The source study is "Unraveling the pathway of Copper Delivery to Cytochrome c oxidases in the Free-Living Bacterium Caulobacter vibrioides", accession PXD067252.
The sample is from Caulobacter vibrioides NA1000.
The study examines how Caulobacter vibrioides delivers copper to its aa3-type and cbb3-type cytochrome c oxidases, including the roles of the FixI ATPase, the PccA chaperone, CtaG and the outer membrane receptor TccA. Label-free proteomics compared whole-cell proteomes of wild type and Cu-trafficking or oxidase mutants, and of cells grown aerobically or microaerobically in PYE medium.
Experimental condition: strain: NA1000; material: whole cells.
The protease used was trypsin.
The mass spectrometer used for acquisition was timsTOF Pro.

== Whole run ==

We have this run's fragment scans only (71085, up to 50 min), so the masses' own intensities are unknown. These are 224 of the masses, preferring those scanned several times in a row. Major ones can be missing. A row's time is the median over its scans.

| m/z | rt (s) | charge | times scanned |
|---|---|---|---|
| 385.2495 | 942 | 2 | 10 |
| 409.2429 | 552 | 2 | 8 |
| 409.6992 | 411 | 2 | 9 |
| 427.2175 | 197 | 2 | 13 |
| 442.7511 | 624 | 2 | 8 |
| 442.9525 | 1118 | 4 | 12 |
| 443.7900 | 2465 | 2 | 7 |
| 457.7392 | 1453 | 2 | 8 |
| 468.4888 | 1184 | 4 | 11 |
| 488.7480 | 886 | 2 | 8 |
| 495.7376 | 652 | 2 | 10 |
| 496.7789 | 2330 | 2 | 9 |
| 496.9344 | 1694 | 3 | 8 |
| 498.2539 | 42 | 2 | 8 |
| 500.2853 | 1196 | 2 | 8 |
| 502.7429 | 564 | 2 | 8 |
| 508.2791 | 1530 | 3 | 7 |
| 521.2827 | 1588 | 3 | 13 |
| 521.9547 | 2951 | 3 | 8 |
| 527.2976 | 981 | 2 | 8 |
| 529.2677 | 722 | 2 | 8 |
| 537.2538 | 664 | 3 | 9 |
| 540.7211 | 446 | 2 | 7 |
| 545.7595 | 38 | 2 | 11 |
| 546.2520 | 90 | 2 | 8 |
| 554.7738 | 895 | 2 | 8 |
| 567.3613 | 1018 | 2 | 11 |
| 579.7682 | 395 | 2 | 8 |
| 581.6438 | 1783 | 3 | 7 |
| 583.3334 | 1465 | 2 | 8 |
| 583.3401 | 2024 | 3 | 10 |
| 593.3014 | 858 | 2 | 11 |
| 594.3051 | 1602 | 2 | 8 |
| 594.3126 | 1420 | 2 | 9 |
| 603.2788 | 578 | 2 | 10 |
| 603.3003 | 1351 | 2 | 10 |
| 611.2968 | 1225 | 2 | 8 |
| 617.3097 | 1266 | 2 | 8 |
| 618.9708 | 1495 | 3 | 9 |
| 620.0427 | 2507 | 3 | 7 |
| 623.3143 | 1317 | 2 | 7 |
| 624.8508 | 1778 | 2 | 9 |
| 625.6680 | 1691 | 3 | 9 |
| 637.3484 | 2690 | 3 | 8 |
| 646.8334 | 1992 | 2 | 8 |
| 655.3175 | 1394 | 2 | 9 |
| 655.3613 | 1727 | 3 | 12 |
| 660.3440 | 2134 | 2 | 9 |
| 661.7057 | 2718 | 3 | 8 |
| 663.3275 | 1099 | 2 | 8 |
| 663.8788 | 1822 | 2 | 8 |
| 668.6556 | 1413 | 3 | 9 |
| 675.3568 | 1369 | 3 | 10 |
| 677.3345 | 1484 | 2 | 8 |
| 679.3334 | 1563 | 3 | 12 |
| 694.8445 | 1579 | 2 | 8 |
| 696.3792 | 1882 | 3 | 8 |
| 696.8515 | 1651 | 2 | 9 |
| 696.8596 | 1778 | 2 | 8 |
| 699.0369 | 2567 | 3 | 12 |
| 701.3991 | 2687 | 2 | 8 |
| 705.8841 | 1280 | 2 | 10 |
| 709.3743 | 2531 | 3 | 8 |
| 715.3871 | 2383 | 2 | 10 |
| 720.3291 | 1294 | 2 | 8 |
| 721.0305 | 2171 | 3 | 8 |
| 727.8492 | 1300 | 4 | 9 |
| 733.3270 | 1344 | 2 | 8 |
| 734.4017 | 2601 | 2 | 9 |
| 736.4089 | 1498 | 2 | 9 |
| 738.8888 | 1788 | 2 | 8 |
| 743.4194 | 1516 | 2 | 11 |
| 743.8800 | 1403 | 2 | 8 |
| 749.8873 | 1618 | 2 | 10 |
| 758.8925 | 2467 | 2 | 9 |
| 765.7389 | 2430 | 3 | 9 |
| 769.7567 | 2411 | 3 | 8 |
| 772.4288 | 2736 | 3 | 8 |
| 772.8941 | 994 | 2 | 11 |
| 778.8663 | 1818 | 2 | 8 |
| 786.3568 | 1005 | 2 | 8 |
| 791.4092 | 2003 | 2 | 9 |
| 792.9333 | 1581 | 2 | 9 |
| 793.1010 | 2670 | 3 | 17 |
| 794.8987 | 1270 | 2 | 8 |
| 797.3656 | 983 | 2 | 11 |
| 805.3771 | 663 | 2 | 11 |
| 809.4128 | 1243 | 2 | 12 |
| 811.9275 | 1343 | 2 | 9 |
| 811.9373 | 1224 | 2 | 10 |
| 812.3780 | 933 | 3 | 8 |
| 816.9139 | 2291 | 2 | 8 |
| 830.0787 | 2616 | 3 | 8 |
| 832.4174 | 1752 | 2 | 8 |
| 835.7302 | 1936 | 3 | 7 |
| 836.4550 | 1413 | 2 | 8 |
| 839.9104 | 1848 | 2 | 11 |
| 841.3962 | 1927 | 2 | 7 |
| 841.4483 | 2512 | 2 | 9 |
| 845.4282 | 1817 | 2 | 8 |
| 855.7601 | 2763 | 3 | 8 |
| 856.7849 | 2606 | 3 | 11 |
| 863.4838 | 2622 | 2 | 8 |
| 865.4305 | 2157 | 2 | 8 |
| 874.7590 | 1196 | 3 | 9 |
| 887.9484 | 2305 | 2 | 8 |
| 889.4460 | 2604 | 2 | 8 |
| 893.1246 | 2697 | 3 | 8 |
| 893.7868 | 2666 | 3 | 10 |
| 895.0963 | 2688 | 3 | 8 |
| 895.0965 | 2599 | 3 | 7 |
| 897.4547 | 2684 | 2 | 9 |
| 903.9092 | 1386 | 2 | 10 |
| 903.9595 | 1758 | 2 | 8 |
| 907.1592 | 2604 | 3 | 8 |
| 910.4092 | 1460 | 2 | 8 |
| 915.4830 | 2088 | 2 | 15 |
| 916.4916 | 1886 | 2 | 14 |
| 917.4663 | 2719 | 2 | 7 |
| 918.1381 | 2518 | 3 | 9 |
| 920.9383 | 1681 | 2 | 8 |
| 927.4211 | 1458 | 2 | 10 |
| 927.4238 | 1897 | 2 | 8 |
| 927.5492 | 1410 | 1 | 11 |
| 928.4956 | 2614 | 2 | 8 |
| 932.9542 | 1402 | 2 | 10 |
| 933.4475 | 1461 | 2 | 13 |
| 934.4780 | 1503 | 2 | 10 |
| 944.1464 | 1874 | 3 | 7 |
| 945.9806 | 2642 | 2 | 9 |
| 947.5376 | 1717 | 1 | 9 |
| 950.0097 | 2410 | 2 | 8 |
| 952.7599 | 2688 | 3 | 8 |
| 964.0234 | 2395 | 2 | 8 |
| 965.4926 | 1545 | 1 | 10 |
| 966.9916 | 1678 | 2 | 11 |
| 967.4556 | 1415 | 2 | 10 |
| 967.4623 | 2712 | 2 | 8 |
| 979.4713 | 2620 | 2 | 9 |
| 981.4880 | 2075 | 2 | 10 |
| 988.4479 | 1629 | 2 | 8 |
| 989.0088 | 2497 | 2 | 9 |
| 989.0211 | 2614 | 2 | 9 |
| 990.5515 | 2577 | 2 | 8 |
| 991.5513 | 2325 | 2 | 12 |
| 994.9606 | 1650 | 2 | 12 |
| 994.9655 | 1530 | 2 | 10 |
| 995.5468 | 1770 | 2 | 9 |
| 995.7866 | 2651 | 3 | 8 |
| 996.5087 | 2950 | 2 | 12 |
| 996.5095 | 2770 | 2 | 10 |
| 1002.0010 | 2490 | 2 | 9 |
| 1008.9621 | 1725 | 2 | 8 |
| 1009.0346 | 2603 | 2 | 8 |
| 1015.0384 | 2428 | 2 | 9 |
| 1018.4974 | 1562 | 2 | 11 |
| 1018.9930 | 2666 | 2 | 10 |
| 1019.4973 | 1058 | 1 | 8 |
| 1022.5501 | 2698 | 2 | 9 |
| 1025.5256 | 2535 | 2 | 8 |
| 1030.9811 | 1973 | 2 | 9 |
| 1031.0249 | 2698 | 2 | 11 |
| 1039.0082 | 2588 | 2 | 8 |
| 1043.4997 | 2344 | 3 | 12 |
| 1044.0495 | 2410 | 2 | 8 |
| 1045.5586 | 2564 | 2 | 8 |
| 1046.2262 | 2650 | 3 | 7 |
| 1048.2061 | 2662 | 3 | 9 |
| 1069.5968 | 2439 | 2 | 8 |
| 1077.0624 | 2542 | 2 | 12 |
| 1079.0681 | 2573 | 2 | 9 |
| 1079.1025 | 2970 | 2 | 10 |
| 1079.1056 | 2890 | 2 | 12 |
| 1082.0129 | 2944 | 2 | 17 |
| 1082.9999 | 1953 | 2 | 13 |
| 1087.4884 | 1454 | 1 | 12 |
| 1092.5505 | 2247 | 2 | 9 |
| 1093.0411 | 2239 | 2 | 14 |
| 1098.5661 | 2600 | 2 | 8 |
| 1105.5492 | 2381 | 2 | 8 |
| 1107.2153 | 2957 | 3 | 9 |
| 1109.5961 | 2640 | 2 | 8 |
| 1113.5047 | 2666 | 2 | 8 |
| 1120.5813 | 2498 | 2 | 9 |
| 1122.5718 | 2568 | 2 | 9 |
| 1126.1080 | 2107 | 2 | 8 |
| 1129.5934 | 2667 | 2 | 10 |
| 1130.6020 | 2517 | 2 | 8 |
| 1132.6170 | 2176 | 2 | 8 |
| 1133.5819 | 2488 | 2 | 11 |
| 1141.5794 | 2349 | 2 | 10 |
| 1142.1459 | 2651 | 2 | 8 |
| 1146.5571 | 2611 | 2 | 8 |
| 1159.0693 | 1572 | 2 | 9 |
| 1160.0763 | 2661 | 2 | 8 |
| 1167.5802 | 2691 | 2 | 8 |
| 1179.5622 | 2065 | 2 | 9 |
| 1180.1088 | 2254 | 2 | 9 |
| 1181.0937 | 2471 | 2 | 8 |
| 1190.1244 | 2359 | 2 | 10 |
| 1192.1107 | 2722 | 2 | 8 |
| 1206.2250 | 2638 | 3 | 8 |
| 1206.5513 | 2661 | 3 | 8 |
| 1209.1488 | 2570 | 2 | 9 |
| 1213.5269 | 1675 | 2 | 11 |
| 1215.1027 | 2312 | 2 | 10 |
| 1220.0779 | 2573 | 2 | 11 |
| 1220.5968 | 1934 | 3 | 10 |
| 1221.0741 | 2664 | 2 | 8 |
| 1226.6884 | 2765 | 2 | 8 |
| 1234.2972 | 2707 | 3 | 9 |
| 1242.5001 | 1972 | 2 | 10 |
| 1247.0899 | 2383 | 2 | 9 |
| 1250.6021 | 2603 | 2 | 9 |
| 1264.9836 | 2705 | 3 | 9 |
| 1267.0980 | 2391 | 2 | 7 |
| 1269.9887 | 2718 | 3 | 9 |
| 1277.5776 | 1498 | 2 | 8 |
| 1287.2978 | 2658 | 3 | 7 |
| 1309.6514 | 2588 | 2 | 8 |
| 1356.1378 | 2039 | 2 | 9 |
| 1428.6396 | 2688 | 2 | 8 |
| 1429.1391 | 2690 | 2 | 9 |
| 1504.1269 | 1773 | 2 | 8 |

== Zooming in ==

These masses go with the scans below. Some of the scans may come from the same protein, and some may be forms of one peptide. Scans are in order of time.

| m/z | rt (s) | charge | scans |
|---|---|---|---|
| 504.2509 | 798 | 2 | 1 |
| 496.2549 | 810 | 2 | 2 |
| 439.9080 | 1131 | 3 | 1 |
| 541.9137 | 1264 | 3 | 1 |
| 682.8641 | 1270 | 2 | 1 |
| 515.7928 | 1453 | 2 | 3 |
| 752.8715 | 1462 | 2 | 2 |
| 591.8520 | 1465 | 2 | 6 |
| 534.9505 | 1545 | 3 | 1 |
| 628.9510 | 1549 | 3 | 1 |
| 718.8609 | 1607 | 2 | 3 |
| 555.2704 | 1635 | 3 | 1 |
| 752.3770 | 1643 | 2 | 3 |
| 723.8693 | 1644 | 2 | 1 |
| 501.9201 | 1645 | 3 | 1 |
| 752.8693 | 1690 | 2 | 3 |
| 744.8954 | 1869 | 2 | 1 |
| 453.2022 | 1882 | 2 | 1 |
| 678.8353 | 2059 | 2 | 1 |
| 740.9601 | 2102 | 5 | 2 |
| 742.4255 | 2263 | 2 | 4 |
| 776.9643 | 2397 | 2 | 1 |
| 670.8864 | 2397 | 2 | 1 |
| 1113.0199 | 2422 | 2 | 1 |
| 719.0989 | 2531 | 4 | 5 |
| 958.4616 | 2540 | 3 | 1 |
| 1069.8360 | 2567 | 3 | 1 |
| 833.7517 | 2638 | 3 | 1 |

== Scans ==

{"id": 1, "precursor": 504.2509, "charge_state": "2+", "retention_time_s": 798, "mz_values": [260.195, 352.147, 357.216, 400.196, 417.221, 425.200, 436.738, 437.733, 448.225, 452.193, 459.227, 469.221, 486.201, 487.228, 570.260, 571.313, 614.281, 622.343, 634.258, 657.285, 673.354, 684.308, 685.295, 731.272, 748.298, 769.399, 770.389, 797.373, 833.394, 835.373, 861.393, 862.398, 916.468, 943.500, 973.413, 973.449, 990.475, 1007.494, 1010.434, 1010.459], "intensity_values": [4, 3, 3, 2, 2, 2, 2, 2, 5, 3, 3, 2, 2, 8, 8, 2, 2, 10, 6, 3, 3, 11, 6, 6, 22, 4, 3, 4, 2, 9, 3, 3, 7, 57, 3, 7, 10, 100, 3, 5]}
Best hit: RENSM[+15.9949]NIK
Chance of being right: 0.99
Protein: Small ribosomal subunit protein uS13 (rpsM, B8H4F6)
Peak identities: y2 260.195; y3-NH3 357.216; b3 400.196; a4 459.227; b4-H2O 469.221; b4 487.228; b5-CH4SO 570.260; b5 634.258; b6-CH4SO 684.308; b6-NH3 731.272; b6 748.298; y7-H2O 833.394; b7 861.393; b7 isotope 862.398; parent 1007.494

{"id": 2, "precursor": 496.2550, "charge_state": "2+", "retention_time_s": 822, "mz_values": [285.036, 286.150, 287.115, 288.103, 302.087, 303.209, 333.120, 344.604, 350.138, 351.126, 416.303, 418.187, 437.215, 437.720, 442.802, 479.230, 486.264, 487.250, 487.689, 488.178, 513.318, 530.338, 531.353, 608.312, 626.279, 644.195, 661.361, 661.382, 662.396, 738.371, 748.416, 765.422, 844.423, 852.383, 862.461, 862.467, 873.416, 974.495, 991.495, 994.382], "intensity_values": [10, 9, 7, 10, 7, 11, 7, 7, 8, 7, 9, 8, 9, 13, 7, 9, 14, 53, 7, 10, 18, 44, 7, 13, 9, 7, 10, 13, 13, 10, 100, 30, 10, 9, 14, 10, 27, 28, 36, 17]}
Best hit: ENSMNIKR
Chance of being right: 0.99
Protein: Small ribosomal subunit protein uS13 (rpsM, B8H4F6)
Peak identities: y2 303.209; y3 416.303; parent-H2O++ 487.250; y4-NH3 513.318; y4 530.338; y5 661.382; y6 748.416; y7 862.461; parent 991.495

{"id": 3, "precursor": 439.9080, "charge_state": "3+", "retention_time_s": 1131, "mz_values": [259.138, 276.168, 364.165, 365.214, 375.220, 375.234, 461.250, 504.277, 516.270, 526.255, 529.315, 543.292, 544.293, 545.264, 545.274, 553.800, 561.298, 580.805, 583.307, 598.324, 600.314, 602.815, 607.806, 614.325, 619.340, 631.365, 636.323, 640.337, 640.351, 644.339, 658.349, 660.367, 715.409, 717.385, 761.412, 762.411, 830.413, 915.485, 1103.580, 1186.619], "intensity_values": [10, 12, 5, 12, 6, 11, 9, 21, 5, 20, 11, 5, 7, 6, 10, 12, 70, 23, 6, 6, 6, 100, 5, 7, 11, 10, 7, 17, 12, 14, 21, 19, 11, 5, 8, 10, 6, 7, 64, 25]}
Best hit: LTGRETVGEVTR
Chance of being right: 0.99
Protein: Large ribosomal subunit protein uL11 (rplK, B8H0P4)
Peak identities: y2-NH3 259.138; y2 276.168; y3 375.234; y4 504.277; y5-H2O 543.292; y5 561.298; y11++ 602.815; b6-H2O 640.337; b6 658.349; y6 660.367; y7 761.412; y10 1103.580; y11-H2O 1186.619

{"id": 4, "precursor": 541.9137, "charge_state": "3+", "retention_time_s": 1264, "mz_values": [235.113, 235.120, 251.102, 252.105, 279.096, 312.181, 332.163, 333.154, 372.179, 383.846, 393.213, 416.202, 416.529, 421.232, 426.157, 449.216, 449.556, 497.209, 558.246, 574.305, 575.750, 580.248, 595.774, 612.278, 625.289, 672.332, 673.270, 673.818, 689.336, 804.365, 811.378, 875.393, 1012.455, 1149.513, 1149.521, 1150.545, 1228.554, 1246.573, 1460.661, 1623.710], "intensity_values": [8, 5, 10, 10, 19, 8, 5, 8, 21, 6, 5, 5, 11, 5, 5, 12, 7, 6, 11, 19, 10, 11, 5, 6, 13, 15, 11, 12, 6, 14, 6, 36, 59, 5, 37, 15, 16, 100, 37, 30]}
Best hit: YDVPHHADDYVHR
Chance of being right: 0.99
Protein: DEAD-box ATP-dependent RNA helicase RhpA (rhlB, A0A0H3C8I9)
Peak identities: internal PH 235.120; a2 251.102; b2 279.096; y2 312.181; internal PHH 372.179; y11+++ 449.216; y4 574.305; b5 612.278; internal PHHADD 673.270; y5 689.336; y6 804.365; y7 875.393; y8 1012.455; y9 1149.521; y10-H2O 1228.554; y10 1246.573; y12 1460.661

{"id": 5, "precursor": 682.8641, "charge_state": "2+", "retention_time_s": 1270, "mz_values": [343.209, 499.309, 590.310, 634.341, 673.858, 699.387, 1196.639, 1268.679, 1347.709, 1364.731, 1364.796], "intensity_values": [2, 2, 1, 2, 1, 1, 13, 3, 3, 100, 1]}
Best hit: PAPTAVEAERPAR
Chance of being right: 0.90
Protein: DEAD-box ATP-dependent RNA helicase RhpA (rhlB, A0A0H3C8I9)
Peak identities: y3 343.209; y4 499.309; y11-NH3++ 590.310; y12++ 634.341; parent-H2O++ 673.858; y6 699.387; y11 1196.639; parent 1364.731

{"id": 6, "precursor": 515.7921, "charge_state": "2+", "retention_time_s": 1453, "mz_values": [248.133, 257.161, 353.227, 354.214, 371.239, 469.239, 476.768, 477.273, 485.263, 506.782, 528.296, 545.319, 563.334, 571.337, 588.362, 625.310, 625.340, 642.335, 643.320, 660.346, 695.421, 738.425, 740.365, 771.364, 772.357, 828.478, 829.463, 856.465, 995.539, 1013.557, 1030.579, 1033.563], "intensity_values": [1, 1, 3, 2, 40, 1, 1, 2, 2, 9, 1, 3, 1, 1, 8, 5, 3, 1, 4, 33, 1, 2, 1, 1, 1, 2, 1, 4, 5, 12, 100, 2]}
Best hit: QFLRDPVR
Chance of being right: 0.90
Protein: DEAD-box ATP-dependent RNA helicase RhpA (rhlB, A0A0H3C8I9)
Peak identities: y2-NH3 257.161; y3-H2O 353.227; y3-NH3 354.214; y3 371.239; y4-NH3 469.239; parent-H2O++ 506.782; b4-NH3 528.296; b4 545.319; y5-NH3 625.340; b5-H2O 642.335; b5-NH3 643.320; b5 660.346; y6-NH3 738.425; b6-NH3 740.365; a7 828.478; b7 856.465; parent 1030.579

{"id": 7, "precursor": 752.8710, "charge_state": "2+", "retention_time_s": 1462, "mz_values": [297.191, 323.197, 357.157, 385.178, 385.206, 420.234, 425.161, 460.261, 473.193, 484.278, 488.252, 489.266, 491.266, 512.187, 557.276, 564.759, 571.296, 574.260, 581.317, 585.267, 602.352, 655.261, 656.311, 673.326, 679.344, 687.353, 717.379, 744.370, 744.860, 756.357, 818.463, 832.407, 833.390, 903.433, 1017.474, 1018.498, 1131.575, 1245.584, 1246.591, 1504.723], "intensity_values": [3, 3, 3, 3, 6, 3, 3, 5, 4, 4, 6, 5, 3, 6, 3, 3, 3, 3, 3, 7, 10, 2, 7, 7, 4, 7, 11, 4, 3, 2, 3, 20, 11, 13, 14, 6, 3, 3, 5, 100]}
Best hit: MKDLNAN[+0.9840]DLEAAAK
Chance of being right: 0.50
Competing matches: MKDLNAN[+0.9840]DIEAAAK, probability 0.50
Mass alone cannot separate the I and L versions.
Protein: Large ribosomal subunit protein uL11 (rplK, B8H0P4)
Peak identities for the leading candidate: b3-H2O 357.157; internal LEAA 385.206; a4 460.261; b4 488.252; y5 489.266; y11-NH3++ 557.276; b5-NH3 585.267; y6 602.352; b6-NH3 656.311; b6 673.326; y13++ 687.353; y7 717.379; parent-NH3++ 744.370; y8 832.407; y9 903.433; y10 1017.474; y12 1245.584; y12 isotope 1246.591; parent 1504.723

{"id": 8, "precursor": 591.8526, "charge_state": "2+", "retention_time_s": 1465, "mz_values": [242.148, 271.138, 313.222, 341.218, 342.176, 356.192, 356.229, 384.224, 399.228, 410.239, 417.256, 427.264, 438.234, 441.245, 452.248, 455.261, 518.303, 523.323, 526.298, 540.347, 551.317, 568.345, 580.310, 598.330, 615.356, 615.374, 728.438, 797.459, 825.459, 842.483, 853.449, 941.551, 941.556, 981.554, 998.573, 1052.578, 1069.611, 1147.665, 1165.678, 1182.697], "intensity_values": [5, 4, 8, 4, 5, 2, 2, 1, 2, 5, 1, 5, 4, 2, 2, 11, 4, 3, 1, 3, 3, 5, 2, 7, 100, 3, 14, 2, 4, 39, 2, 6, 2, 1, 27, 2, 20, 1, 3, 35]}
Best hit: IAGVNIPTNKR
Chance of being right: 0.99
Protein: Small ribosomal subunit protein uS13 (rpsM, B8H4F6)
Peak identities: b3 242.148; internal GVN 271.138; a4 313.222; b4 341.218; internal AGVN 342.176; internal GVNI 384.224; y3 417.256; a5 427.264; b5-NH3 438.234; internal PTNK 441.245; b5 455.261; y4 518.303; y10-H2O++ 526.298; a6 540.347; b6-NH3 551.317; b6 568.345; y5-NH3 598.330; y5 615.356; y6 728.438; y7-NH3 825.459; y7 842.483; y8 941.551; y9-NH3 981.554; y9 998.573; y10-NH3 1052.578; y10 1069.611; parent 1182.697

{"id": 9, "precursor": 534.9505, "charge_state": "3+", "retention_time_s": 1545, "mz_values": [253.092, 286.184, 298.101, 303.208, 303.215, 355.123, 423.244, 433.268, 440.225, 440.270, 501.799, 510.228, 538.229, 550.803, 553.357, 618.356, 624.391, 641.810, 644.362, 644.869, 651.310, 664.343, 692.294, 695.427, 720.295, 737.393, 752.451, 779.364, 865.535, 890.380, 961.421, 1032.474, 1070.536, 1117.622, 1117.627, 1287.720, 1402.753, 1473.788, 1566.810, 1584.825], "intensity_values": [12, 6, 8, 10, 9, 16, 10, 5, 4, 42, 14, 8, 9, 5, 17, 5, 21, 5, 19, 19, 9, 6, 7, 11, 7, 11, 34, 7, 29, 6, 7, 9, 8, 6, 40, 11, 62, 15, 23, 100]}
Best hit: EADGLDHLGAAIHKR
Chance of being right: 0.99
Protein: Short chain dehydrogenase (CCNA_01728, A0A0H3C836)
Peak identities: internal DH 253.092; y2-NH3 286.184; b3-H2O 298.101; y2 303.215; b4-H2O 355.123; y3-NH3 423.244; y8++ 433.268; y3 440.270; y9++ 501.799; y10-NH3++ 550.803; y4 553.357; y5 624.391; b13-H2O++ 641.810; y12++ 644.362; y12++ isotope 644.869; y6 695.427; b7-H2O 720.295; y14++ 737.393; y7 752.451; y8 865.535; b10-H2O 961.421; b11-H2O 1032.474; y10 1117.622; y12 1287.720; y13 1402.753; y14 1473.788

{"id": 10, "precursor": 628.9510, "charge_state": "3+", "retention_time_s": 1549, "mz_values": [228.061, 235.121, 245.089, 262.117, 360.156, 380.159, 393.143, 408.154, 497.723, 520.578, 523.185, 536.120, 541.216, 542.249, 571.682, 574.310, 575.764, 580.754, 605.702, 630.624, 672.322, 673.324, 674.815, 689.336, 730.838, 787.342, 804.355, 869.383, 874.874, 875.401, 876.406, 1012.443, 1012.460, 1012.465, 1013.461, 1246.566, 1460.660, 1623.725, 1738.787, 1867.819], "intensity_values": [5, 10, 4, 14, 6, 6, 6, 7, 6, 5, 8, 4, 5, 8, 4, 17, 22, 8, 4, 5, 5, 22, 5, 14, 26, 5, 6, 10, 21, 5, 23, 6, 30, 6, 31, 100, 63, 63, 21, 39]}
Relative to scan 4, this peptide measures about 261.11 Da heavier. The peaks in common include scan 4's y4, y5, y6, y7, y8, y10 and y12.
Best hit: FNYDVPHHADDYVHR
Chance of being right: 0.99
Protein: DEAD-box ATP-dependent RNA helicase RhpA (rhlB, A0A0H3C8I9)
Peak identities: b2-NH3 245.089; b2 262.117; internal NYD 393.143; b3-NH3 408.154; y8-H2O++ 497.723; b4-NH3 523.185; y4 574.310; y11++ 673.324; y5 689.336; y12++ 730.838; b13++ 787.342; y6 804.355; y14++ 869.383; y7 875.401; y8 1012.460; y8 isotope 1013.461; y10 1246.566; y12 1460.660; y13 1623.725

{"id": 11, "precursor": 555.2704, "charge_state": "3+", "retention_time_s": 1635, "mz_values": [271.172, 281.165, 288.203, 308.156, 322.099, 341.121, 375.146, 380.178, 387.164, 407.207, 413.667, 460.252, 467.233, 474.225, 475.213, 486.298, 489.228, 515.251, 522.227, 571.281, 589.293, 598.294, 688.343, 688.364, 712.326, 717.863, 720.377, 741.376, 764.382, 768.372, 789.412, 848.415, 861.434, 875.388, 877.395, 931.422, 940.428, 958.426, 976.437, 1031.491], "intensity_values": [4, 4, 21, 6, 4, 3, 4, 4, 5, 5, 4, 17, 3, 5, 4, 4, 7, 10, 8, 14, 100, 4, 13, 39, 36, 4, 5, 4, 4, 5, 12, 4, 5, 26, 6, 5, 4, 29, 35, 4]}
Best hit: ET[-18.0106]IDRDYTVEGDLR
Chance of being right: 0.40
Competing matches: ETIDRD[-18.0106]YTVEGDLR, probability 0.20; E[-18.0106]TIDRDYTVEGDLR, probability 0.20; ETID[-18.0106]RDYTVEGDLR, probability 0.10
Same sequence; the site is what is uncertain.
Protein: Small ribosomal subunit protein uS13 (rpsM, B8H4F6)
Peak identities for the leading candidate: y2 288.203; internal DRD 387.164; y4 460.252; y5-H2O 571.281; y5 589.293; y6 688.364; b6 712.326; y7 789.412; b7 875.388; b8-H2O 958.426; b8 976.437

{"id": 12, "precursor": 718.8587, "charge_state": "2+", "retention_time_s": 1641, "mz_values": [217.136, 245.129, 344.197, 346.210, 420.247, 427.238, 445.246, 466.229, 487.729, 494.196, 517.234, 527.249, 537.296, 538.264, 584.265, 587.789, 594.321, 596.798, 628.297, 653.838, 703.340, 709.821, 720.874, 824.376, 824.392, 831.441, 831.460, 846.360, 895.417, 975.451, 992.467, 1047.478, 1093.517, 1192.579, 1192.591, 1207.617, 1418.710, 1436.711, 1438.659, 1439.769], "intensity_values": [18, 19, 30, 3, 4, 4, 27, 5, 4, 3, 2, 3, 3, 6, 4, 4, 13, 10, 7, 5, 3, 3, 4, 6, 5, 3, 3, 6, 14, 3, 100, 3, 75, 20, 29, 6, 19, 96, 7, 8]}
Best hit: MLVTPADDKGFDK
Chance of being right: 0.99
Protein: DEAD-box ATP-dependent RNA helicase RhpA (rhlB, A0A0H3C8I9)
Peak identities: a2 217.136; b2 245.129; b3 344.197; b4-H2O 427.238; b4 445.246; y4 466.229; y9-H2O++ 487.729; y10-H2O++ 538.264; internal PADDKG 584.265; y11-H2O++ 587.789; y5 594.321; y11++ 596.798; y7 824.376; y8 895.417; y9-NH3 975.451; y9 992.467; y10 1093.517; y11 1192.579; parent 1436.711

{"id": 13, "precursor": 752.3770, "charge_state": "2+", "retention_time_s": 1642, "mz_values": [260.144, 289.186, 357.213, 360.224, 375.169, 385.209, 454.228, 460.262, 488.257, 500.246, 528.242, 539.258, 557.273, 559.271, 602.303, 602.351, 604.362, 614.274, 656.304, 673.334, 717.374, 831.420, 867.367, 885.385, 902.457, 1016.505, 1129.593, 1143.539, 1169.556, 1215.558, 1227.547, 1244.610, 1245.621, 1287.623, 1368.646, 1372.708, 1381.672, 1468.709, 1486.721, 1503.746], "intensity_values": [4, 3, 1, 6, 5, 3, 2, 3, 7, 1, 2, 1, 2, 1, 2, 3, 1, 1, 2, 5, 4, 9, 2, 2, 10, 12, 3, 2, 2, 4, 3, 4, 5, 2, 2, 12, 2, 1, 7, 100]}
Best hit: MKDLNANDLEAAAK
Chance of being right: 0.50
Competing matches: MKDLNANDIEAAAK, probability 0.50
Mass alone cannot separate the I and L versions.
Protein: Large ribosomal subunit protein uL11 (rplK, B8H0P4)
Peak identities for the leading candidate: b2 260.144; y3 289.186; internal KDL 357.213; y4 360.224; b3 375.169; internal LEAA 385.209; a4 460.262; b4 488.257; y10-NH3++ 500.246; b5 602.303; y6 602.351; b6-NH3 656.304; b6 673.334; y7 717.374; y8 831.420; b8-NH3 885.385; y9 902.457; y10 1016.505; y11 1129.593; b11 1215.558; y12 1244.610; y12 isotope 1245.621; y13 1372.708; parent 1503.746

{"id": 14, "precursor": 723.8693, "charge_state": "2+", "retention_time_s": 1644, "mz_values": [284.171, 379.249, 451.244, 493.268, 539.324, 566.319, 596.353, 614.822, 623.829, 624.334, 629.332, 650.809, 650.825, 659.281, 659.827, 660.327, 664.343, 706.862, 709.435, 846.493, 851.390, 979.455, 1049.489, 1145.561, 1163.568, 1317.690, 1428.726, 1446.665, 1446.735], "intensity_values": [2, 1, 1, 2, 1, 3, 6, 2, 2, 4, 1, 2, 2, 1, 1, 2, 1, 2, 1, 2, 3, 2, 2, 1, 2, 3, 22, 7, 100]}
Relative to scan 9, this peptide measures about 156.11 Da lighter. Moved by the same mass, divided by the ion's charge: scan 9's y3 to 284.171 (y2 here), y6 to 539.324 (y5 here), y7 to 596.353 (y6 here), y8 to 709.435 (y7 here), y12++ to 566.319 (y11++ here).
Best hit: EADGLDHLGAAIHK
Chance of being right: 0.99
Protein: Short chain dehydrogenase (CCNA_01728, A0A0H3C836)
Peak identities: y2 284.171; y5 539.324; y11++ 566.319; y6 596.353; y12-H2O++ 614.822; y12++ 623.829; b13++ 650.825; y7 709.435; y8 846.493; b8 851.390; b10 979.455; b12-H2O 1145.561; b12 1163.568; y13 1317.690; parent 1446.735

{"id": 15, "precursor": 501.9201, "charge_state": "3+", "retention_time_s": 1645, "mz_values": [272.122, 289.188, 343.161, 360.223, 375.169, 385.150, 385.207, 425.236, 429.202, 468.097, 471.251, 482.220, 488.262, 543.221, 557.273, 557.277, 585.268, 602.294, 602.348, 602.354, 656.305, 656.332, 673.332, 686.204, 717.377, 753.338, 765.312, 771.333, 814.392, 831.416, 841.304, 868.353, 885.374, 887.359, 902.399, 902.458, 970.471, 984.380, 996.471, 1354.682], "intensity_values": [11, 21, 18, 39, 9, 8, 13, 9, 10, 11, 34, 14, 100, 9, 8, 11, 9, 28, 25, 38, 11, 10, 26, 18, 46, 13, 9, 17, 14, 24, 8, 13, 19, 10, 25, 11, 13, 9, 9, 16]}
Best hit: MKDLNANDLEAAAK
Chance of being right: 0.50
Competing matches: MKDLNANDIEAAAK, probability 0.50
Mass alone cannot separate the I and L versions.
Protein: Large ribosomal subunit protein uL11 (rplK, B8H0P4)
Peak identities for the leading candidate: internal EAA 272.122; y3 289.188; internal DLN 343.161; y4 360.223; b3 375.169; internal LEAA 385.207; y5-H2O 471.251; b5-NH3 585.268; b5 602.294; y6 602.348; b6-NH3 656.305; b6 673.332; y7 717.377; y8-NH3 814.392; y8 831.416; b8-NH3 885.374; b8 902.399; y9 902.458; y13-H2O 1354.682

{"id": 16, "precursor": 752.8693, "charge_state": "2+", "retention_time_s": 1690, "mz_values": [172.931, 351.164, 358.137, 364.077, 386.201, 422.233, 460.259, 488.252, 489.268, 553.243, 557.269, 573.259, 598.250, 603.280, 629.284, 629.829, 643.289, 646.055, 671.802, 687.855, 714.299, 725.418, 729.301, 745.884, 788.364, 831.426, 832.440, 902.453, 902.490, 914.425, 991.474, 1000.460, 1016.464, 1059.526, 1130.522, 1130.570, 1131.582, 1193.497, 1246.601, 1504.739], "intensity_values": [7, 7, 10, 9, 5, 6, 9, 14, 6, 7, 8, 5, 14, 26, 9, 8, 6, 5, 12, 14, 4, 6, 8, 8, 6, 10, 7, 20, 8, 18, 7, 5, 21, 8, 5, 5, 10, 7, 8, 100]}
Best hit: MKDLN[+0.9840]ANDLEAAAK
Chance of being right: 0.50
Competing matches: MKDLN[+0.9840]ANDIEAAAK, probability 0.50
Mass alone cannot separate the I and L versions.
Protein: Large ribosomal subunit protein uL11 (rplK, B8H0P4)
Peak identities for the leading candidate: b3-NH3 358.137; a4 460.259; b4 488.252; y5 489.268; y11-NH3++ 557.269; b10++ 573.259; b5 603.280; b7 788.364; y8 831.426; y9 902.453; y10-NH3 1000.460; b9 1016.464; y11 1130.570

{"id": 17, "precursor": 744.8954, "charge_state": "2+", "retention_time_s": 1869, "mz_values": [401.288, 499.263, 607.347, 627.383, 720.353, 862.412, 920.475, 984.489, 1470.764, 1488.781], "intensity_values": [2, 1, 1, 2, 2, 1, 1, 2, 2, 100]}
Best hit: LNRDEAYPELLR
Chance of being right: 0.90
Protein: Phosphoesterase (CCNA_01190, A0A0H3C7I9)
Peak identities: y3 401.288; b4 499.263; y5 627.383; b7 862.412; parent 1488.781

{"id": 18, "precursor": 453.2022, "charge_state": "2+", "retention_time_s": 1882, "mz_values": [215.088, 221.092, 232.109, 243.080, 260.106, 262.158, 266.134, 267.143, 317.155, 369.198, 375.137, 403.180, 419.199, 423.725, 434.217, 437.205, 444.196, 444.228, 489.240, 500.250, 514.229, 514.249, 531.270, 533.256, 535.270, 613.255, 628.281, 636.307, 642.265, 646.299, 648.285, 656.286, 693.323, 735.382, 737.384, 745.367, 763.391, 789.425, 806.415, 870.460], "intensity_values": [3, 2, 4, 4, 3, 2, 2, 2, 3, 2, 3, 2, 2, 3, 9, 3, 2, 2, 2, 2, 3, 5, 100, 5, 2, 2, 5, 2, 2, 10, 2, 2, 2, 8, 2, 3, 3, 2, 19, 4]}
Best hit: C[+57.0215]VDPGAMR
Chance of being right: 0.95
Protein: Short chain dehydrogenase (CCNA_01728, A0A0H3C836)
Peak identities: a2 232.109; b2 260.106; y5++ 266.134; b3 375.137; y4 434.217; parent-H2O++ 444.196; y5-NH3 514.249; y5 531.270; y6-H2O 628.281; y6 646.299; y7 745.367

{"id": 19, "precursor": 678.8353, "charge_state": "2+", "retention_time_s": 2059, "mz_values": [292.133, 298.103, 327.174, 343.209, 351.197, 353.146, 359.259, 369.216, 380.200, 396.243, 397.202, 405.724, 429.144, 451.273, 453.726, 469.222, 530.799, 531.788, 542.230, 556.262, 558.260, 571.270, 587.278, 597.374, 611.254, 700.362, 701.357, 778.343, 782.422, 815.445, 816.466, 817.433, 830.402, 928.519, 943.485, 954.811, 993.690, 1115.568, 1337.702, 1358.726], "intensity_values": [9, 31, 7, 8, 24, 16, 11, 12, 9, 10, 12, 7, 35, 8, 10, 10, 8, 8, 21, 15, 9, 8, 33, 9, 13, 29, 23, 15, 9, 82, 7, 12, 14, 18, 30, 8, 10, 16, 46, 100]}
Best hit: [-18.0106]-EGEMLSMTHVLK
Chance of being right: 0.40
Protein: Phosphoesterase (CCNA_01190, A0A0H3C7I9), if the peptide is right
Peak identities: b3 298.103; y3 359.259; b4 429.144; internal MTHV 469.222; b5 542.230; y5 597.374; b6-H2O 611.254; y7 815.445; y8 928.519

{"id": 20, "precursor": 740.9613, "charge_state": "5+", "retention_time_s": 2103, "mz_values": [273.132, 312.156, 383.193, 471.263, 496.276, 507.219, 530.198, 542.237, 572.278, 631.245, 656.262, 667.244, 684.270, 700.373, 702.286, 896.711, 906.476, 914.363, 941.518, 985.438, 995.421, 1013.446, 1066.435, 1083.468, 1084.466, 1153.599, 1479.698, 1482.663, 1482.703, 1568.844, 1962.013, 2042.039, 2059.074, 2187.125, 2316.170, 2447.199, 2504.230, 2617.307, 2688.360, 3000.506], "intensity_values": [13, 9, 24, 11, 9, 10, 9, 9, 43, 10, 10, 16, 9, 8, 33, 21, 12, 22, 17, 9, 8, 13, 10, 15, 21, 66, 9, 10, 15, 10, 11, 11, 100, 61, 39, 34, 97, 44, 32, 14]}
Best hit: NWNDTAPDVAIGMEGAPGHQASSLKPDGALKPQGDR
Chance of being right: 0.90
Protein: Phosphoesterase (CCNA_01190, A0A0H3C7I9)
Peak identities: a2 273.132; internal PDV 312.156; internal APDV 383.193; y9++ 471.263; internal PDVAI 496.276; b4 530.198; y5 572.278; b5 631.245; b6-H2O 684.270; y6 700.373; b6 702.286; b8 914.363; y9 941.518; a9 985.438; b9-H2O 995.421; b9 1013.446; b10 1084.466; y11 1153.599; y15 1568.844; y19 1962.013; y20-NH3 2042.039; y20 2059.074; y22 2187.125; y23 2316.170; y24 2447.199; y25 2504.230; y26 2617.307; y27 2688.360

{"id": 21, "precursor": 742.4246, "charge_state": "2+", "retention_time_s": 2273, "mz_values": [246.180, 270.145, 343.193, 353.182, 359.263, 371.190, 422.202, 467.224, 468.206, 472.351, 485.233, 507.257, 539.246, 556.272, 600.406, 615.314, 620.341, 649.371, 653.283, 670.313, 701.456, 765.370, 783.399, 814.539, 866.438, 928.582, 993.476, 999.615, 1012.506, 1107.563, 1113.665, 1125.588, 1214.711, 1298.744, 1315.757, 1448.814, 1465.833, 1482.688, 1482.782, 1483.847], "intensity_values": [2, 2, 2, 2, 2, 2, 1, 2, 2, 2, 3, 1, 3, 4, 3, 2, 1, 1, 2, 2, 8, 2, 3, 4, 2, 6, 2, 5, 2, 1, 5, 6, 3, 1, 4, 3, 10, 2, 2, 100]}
Best hit: PATTNANITQLLVK
Chance of being right: 0.99
Protein: DEAD-box ATP-dependent RNA helicase RhpA (rhlB, A0A0H3C8I9)
Peak identities: y2 246.180; b3 270.145; b4-H2O 353.182; y3 359.263; b4 371.190; b5-H2O 467.224; b5-NH3 468.206; y4 472.351; b5 485.233; b6-NH3 539.246; b6 556.272; y5 600.406; y12-H2O++ 649.371; b7-NH3 653.283; b7 670.313; y6 701.456; b8 783.399; y7 814.539; b9-H2O 866.438; y8 928.582; y9 999.615; b10 1012.506; y10 1113.665; b11 1125.588; y11 1214.711; y12-NH3 1298.744; y12 1315.757; parent 1483.847

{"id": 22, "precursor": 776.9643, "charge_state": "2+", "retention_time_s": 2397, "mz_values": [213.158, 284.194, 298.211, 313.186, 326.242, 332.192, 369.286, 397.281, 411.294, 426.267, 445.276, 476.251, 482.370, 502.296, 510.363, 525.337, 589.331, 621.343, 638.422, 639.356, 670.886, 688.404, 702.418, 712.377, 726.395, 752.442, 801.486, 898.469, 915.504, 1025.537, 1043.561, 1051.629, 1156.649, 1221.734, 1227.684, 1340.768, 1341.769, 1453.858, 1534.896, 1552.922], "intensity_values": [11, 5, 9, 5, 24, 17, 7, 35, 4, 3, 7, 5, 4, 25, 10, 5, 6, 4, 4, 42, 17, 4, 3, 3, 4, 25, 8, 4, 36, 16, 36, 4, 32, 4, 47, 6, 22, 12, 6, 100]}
Best hit: VLIALQYIHGIGQK
Chance of being right: 0.99
Protein: Small ribosomal subunit protein uS13 (rpsM, B8H4F6)
Peak identities: b2 213.158; internal LIA 298.211; internal ALQ 313.186; b3 326.242; y3 332.192; a4 369.286; b4 397.281; internal LIAL 411.294; internal IALQ 426.267; y4 445.276; internal ALQY 476.251; a5 482.370; y5 502.296; b5 510.363; b6 638.422; y6 639.356; y12++ 670.886; y7 752.442; b7 801.486; y8-NH3 898.469; y8 915.504; y9 1043.561; b9 1051.629; y10 1156.649; b11 1221.734; y11 1227.684; y12 1340.768; y13 1453.858; parent 1552.922

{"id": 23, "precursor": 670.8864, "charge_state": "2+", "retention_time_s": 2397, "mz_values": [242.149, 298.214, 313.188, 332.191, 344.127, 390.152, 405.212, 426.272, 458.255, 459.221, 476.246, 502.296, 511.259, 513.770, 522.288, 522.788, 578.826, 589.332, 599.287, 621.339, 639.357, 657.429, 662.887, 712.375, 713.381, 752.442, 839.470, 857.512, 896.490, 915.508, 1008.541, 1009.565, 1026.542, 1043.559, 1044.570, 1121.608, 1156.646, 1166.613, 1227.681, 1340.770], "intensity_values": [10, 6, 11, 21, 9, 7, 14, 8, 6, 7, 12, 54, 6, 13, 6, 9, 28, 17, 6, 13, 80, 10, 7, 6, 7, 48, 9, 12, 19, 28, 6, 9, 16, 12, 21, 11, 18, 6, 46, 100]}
Relative to scan 22, this peptide measures about 212.16 Da lighter. The peaks in common include that scan's y3, y5, y6, y7, y8, y9, y10 and y11. Moved by the same mass: scan 22's b5 to 298.214 (b3 here), b6 to 426.272 (b4 here), b7 to 589.332 (b5 here), b9 to 839.470 (b7 here), b11 to 1009.565 (b9 here).
Best hit: IALQYIHGIGQK
Chance of being right: 0.99
Protein: Small ribosomal subunit protein uS13 (rpsM, B8H4F6)
Peak identities: internal LQ 242.149; b3 298.214; internal ALQ 313.188; y3 332.191; internal LQY 405.212; b4 426.272; y8++ 458.255; internal ALQY 476.246; y5 502.296; y9-NH3++ 513.770; y9++ 522.288; y10++ 578.826; b5 589.332; y6 639.357; y7 752.442; b7 839.470; b8 896.490; y8 915.508; b9 1009.565; y9-NH3 1026.542; y9 1043.559; y10 1156.646; y11 1227.681; parent 1340.770

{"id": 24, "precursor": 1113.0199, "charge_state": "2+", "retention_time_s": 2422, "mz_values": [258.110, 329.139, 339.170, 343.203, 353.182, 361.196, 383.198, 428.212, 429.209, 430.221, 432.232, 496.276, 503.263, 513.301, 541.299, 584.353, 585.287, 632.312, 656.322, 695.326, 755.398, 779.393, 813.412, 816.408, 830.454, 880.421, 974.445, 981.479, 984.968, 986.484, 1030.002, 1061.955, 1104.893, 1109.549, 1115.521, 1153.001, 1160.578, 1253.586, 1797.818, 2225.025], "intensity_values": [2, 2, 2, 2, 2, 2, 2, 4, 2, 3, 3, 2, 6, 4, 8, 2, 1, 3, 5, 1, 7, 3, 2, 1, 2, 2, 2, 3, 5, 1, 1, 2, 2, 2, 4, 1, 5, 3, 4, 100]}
Best hit: AGEAVLDVGC[+57.0215]GSGATTFEAAWR
Chance of being right: 0.99
Protein: Methyltransferase (CCNA_03610, A0A0H3CDJ7)
Peak identities: b3 258.110; b4 329.139; y2 361.196; b5 428.212; y3 432.232; y4 503.263; a6 513.301; b6 541.299; y5 632.312; b7 656.322; b8 755.398; y6 779.393; y7 880.421; y8 981.479; y10 1109.549; y12 1253.586; y17 1797.818; parent 2225.025

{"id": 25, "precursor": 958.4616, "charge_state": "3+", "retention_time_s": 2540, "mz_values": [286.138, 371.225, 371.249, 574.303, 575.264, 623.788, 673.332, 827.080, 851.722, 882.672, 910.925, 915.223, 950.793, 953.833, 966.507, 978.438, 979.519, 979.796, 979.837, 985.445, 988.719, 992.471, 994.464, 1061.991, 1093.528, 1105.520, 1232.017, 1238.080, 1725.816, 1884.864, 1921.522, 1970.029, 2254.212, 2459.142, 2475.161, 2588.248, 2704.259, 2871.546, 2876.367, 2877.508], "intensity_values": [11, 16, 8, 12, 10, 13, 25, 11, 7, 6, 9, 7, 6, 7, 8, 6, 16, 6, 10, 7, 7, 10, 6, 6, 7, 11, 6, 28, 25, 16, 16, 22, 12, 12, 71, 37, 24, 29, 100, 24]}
Best hit: GLDIPAVSHVFNYDVPHHADDYVHR
Chance of being right: 0.90
Protein: DEAD-box ATP-dependent RNA helicase RhpA (rhlB, A0A0H3C8I9)
Peak identities: b3 286.138; y4 574.303; y9++ 575.264; y10++ 623.788; y11++ 673.332; y16++ 992.471; y8-H2O 994.464; y21++ 1238.080; y15 1884.864; y21 2475.161; y22 2588.248

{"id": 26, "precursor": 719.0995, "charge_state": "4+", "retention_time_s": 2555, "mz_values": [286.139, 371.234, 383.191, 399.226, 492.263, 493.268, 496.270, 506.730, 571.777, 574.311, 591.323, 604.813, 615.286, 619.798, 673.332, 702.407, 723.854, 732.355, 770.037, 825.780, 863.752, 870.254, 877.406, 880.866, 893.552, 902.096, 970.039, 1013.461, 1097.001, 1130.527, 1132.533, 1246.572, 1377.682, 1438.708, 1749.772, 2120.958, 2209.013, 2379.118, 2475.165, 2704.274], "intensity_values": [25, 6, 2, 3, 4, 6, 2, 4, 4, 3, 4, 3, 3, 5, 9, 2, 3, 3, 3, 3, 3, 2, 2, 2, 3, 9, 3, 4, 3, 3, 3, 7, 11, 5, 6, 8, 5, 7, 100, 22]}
The same neutral mass as scan 25, at another charge and at about the same time. Recurring here: scan 25's b3, y4, y11++ and y21.
Best hit: GLDIPAVSHVFNYDVPHHADDYVHR
Chance of being right: 0.90
Protein: DEAD-box ATP-dependent RNA helicase RhpA (rhlB, A0A0H3C8I9)
Peak identities: b3 286.139; b4 399.226; b5 496.270; y8++ 506.730; y4 574.311; internal PAVSHV 591.323; y10-NH3++ 615.286; y11++ 673.332; y10 1246.572; y17 2120.958; y21 2475.165

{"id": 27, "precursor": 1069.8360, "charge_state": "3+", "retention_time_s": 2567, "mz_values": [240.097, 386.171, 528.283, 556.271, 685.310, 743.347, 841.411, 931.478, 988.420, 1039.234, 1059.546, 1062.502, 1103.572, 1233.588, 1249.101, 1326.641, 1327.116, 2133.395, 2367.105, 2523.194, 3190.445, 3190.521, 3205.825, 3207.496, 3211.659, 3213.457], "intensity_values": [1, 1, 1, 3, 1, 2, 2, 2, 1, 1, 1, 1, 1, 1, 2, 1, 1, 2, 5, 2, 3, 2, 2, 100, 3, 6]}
Best hit: AGEQGLEGVDFVQADAQTHDFGAGFDAIVSR
Chance of being right: 0.60
Protein: Methyltransferase (CCNA_03610, A0A0H3CDJ7), if the peptide is right
Peak identities: b3-H2O 240.097; b4 386.171; b6 556.271; b7 685.310; b9 841.411; y23++ 1233.588; y25++ 1326.641; y22 2367.105; y24 2523.194; parent 3207.496

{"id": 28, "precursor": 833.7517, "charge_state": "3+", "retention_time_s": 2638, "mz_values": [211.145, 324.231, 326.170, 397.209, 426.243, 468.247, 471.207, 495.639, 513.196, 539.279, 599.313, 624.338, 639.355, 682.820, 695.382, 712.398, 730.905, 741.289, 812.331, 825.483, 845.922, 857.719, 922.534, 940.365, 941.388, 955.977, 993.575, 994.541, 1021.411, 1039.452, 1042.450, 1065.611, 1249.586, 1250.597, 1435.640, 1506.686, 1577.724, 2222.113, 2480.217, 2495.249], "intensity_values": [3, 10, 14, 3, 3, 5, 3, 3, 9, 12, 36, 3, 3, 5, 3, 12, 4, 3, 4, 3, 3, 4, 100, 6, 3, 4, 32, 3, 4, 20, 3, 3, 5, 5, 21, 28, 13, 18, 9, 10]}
Best hit: GPEDNPMAQVPLDAAAPILPETPR
Chance of being right: 0.99
Protein: Methyltransferase (CCNA_03610, A0A0H3CDJ7)
Peak identities: internal PL 211.145; internal PIL 324.231; internal PLD 326.170; internal PLDA 397.209; internal PLDAA 468.247; b5 513.196; internal PLDAAA 539.279; y5 599.313; y6 712.398; y14++ 730.905; b7 741.289; b8 812.331; y7 825.483; y8 922.534; y9 993.575; b10 1039.452; b12 1249.586; b12 isotope 1250.597; b14 1435.640; b15 1506.686; b16 1577.724

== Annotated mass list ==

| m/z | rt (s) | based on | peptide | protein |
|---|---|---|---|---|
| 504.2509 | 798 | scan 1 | RENSM[+15.9949]NIK | rpsM |
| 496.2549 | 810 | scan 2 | ENSMNIKR | rpsM |
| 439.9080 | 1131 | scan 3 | LTGRETVGEVTR | rplK |
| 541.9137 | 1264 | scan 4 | YDVPHHADDYVHR | rhlB |
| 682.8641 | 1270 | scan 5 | PAPTAVEAERPAR | rhlB |
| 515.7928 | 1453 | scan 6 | QFLRDPVR | rhlB |
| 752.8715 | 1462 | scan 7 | MKDLNAN[+0.9840]DLEAAAK (I or L uncertain) | rplK |
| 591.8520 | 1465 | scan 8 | IAGVNIPTNKR | rpsM |
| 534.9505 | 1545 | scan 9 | EADGLDHLGAAIHKR | Short chain dehydrogenase (A0A0H3C836) |
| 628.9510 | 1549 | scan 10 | FNYDVPHHADDYVHR | rhlB |
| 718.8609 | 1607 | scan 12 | MLVTPADDKGFDK | rhlB |
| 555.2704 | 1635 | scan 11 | ET[-18.0106]IDRDYTVEGDLR (site uncertain) | rpsM |
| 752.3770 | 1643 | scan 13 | MKDLNANDLEAAAK (I or L uncertain) | rplK |
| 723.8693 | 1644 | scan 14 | EADGLDHLGAAIHK | Short chain dehydrogenase (A0A0H3C836) |
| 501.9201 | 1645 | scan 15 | MKDLNANDLEAAAK (I or L uncertain) | rplK |
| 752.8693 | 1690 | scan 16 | MKDLN[+0.9840]ANDLEAAAK (I or L uncertain) | rplK |
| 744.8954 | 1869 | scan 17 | LNRDEAYPELLR | Phosphoesterase (A0A0H3C7I9) |
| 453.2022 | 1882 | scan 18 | C[+57.0215]VDPGAMR | Short chain dehydrogenase (A0A0H3C836) |
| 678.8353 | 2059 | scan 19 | [-18.0106]-EGEMLSMTHVLK (only a guess) | Phosphoesterase (A0A0H3C7I9), if the peptide is right |
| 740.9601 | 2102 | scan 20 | NWNDTAPDVAIGMEGAPGHQASSLKPDGALKPQGDR | Phosphoesterase (A0A0H3C7I9) |
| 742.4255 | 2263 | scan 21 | PATTNANITQLLVK | rhlB |
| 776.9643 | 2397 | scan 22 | VLIALQYIHGIGQK | rpsM |
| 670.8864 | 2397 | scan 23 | IALQYIHGIGQK | rpsM |
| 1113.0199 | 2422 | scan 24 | AGEAVLDVGC[+57.0215]GSGATTFEAAWR | Methyltransferase (A0A0H3CDJ7) |
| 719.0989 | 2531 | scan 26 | GLDIPAVSHVFNYDVPHHADDYVHR | rhlB |
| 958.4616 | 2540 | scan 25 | GLDIPAVSHVFNYDVPHHADDYVHR | rhlB |
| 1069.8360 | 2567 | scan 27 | AGEQGLEGVDFVQADAQTHDFGAGFDAIVSR (uncertain) | Methyltransferase (A0A0H3CDJ7), if the peptide is right |
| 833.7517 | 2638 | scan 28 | GPEDNPMAQVPLDAAAPILPETPR | Methyltransferase (A0A0H3CDJ7) |

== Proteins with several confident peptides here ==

- Scans 1, 2, 8, 11, 22 and 23: 6 peptides of Small ribosomal subunit protein uS13 (rpsM, B8H4F6). These scans cover residues 4-28 and 58-80 of its 122 residues.
- Scans 3, 7, 13, 15 and 16: 2 peptides of Large ribosomal subunit protein uL11 (rplK, B8H0P4). These scans cover residues 92-103 and 114-127 of its 143 residues.
- Scans 4, 5, 6, 10, 12, 21, 25 and 26: 7 peptides of DEAD-box ATP-dependent RNA helicase RhpA (rhlB, A0A0H3C8I9). These scans cover residues 198-205, 211-224, 309-333, 348-360 and 462-474 of its 517 residues.
- Scans 9, 14 and 18: 3 peptides of Short chain dehydrogenase (CCNA_01728, A0A0H3C836). These scans cover residues 72-86 and 189-196 of its 251 residues.
- Scans 17 and 20: 2 peptides of Phosphoesterase (CCNA_01190, A0A0H3C7I9). These scans cover residues 124-135 and 239-274 of its 509 residues. Scan 19 may belong here too.
- Scans 24 and 28: 2 peptides of Methyltransferase (CCNA_03610, A0A0H3CDJ7). These scans cover residues 45-66 and 153-176 of its 276 residues. Scan 27 may belong here too.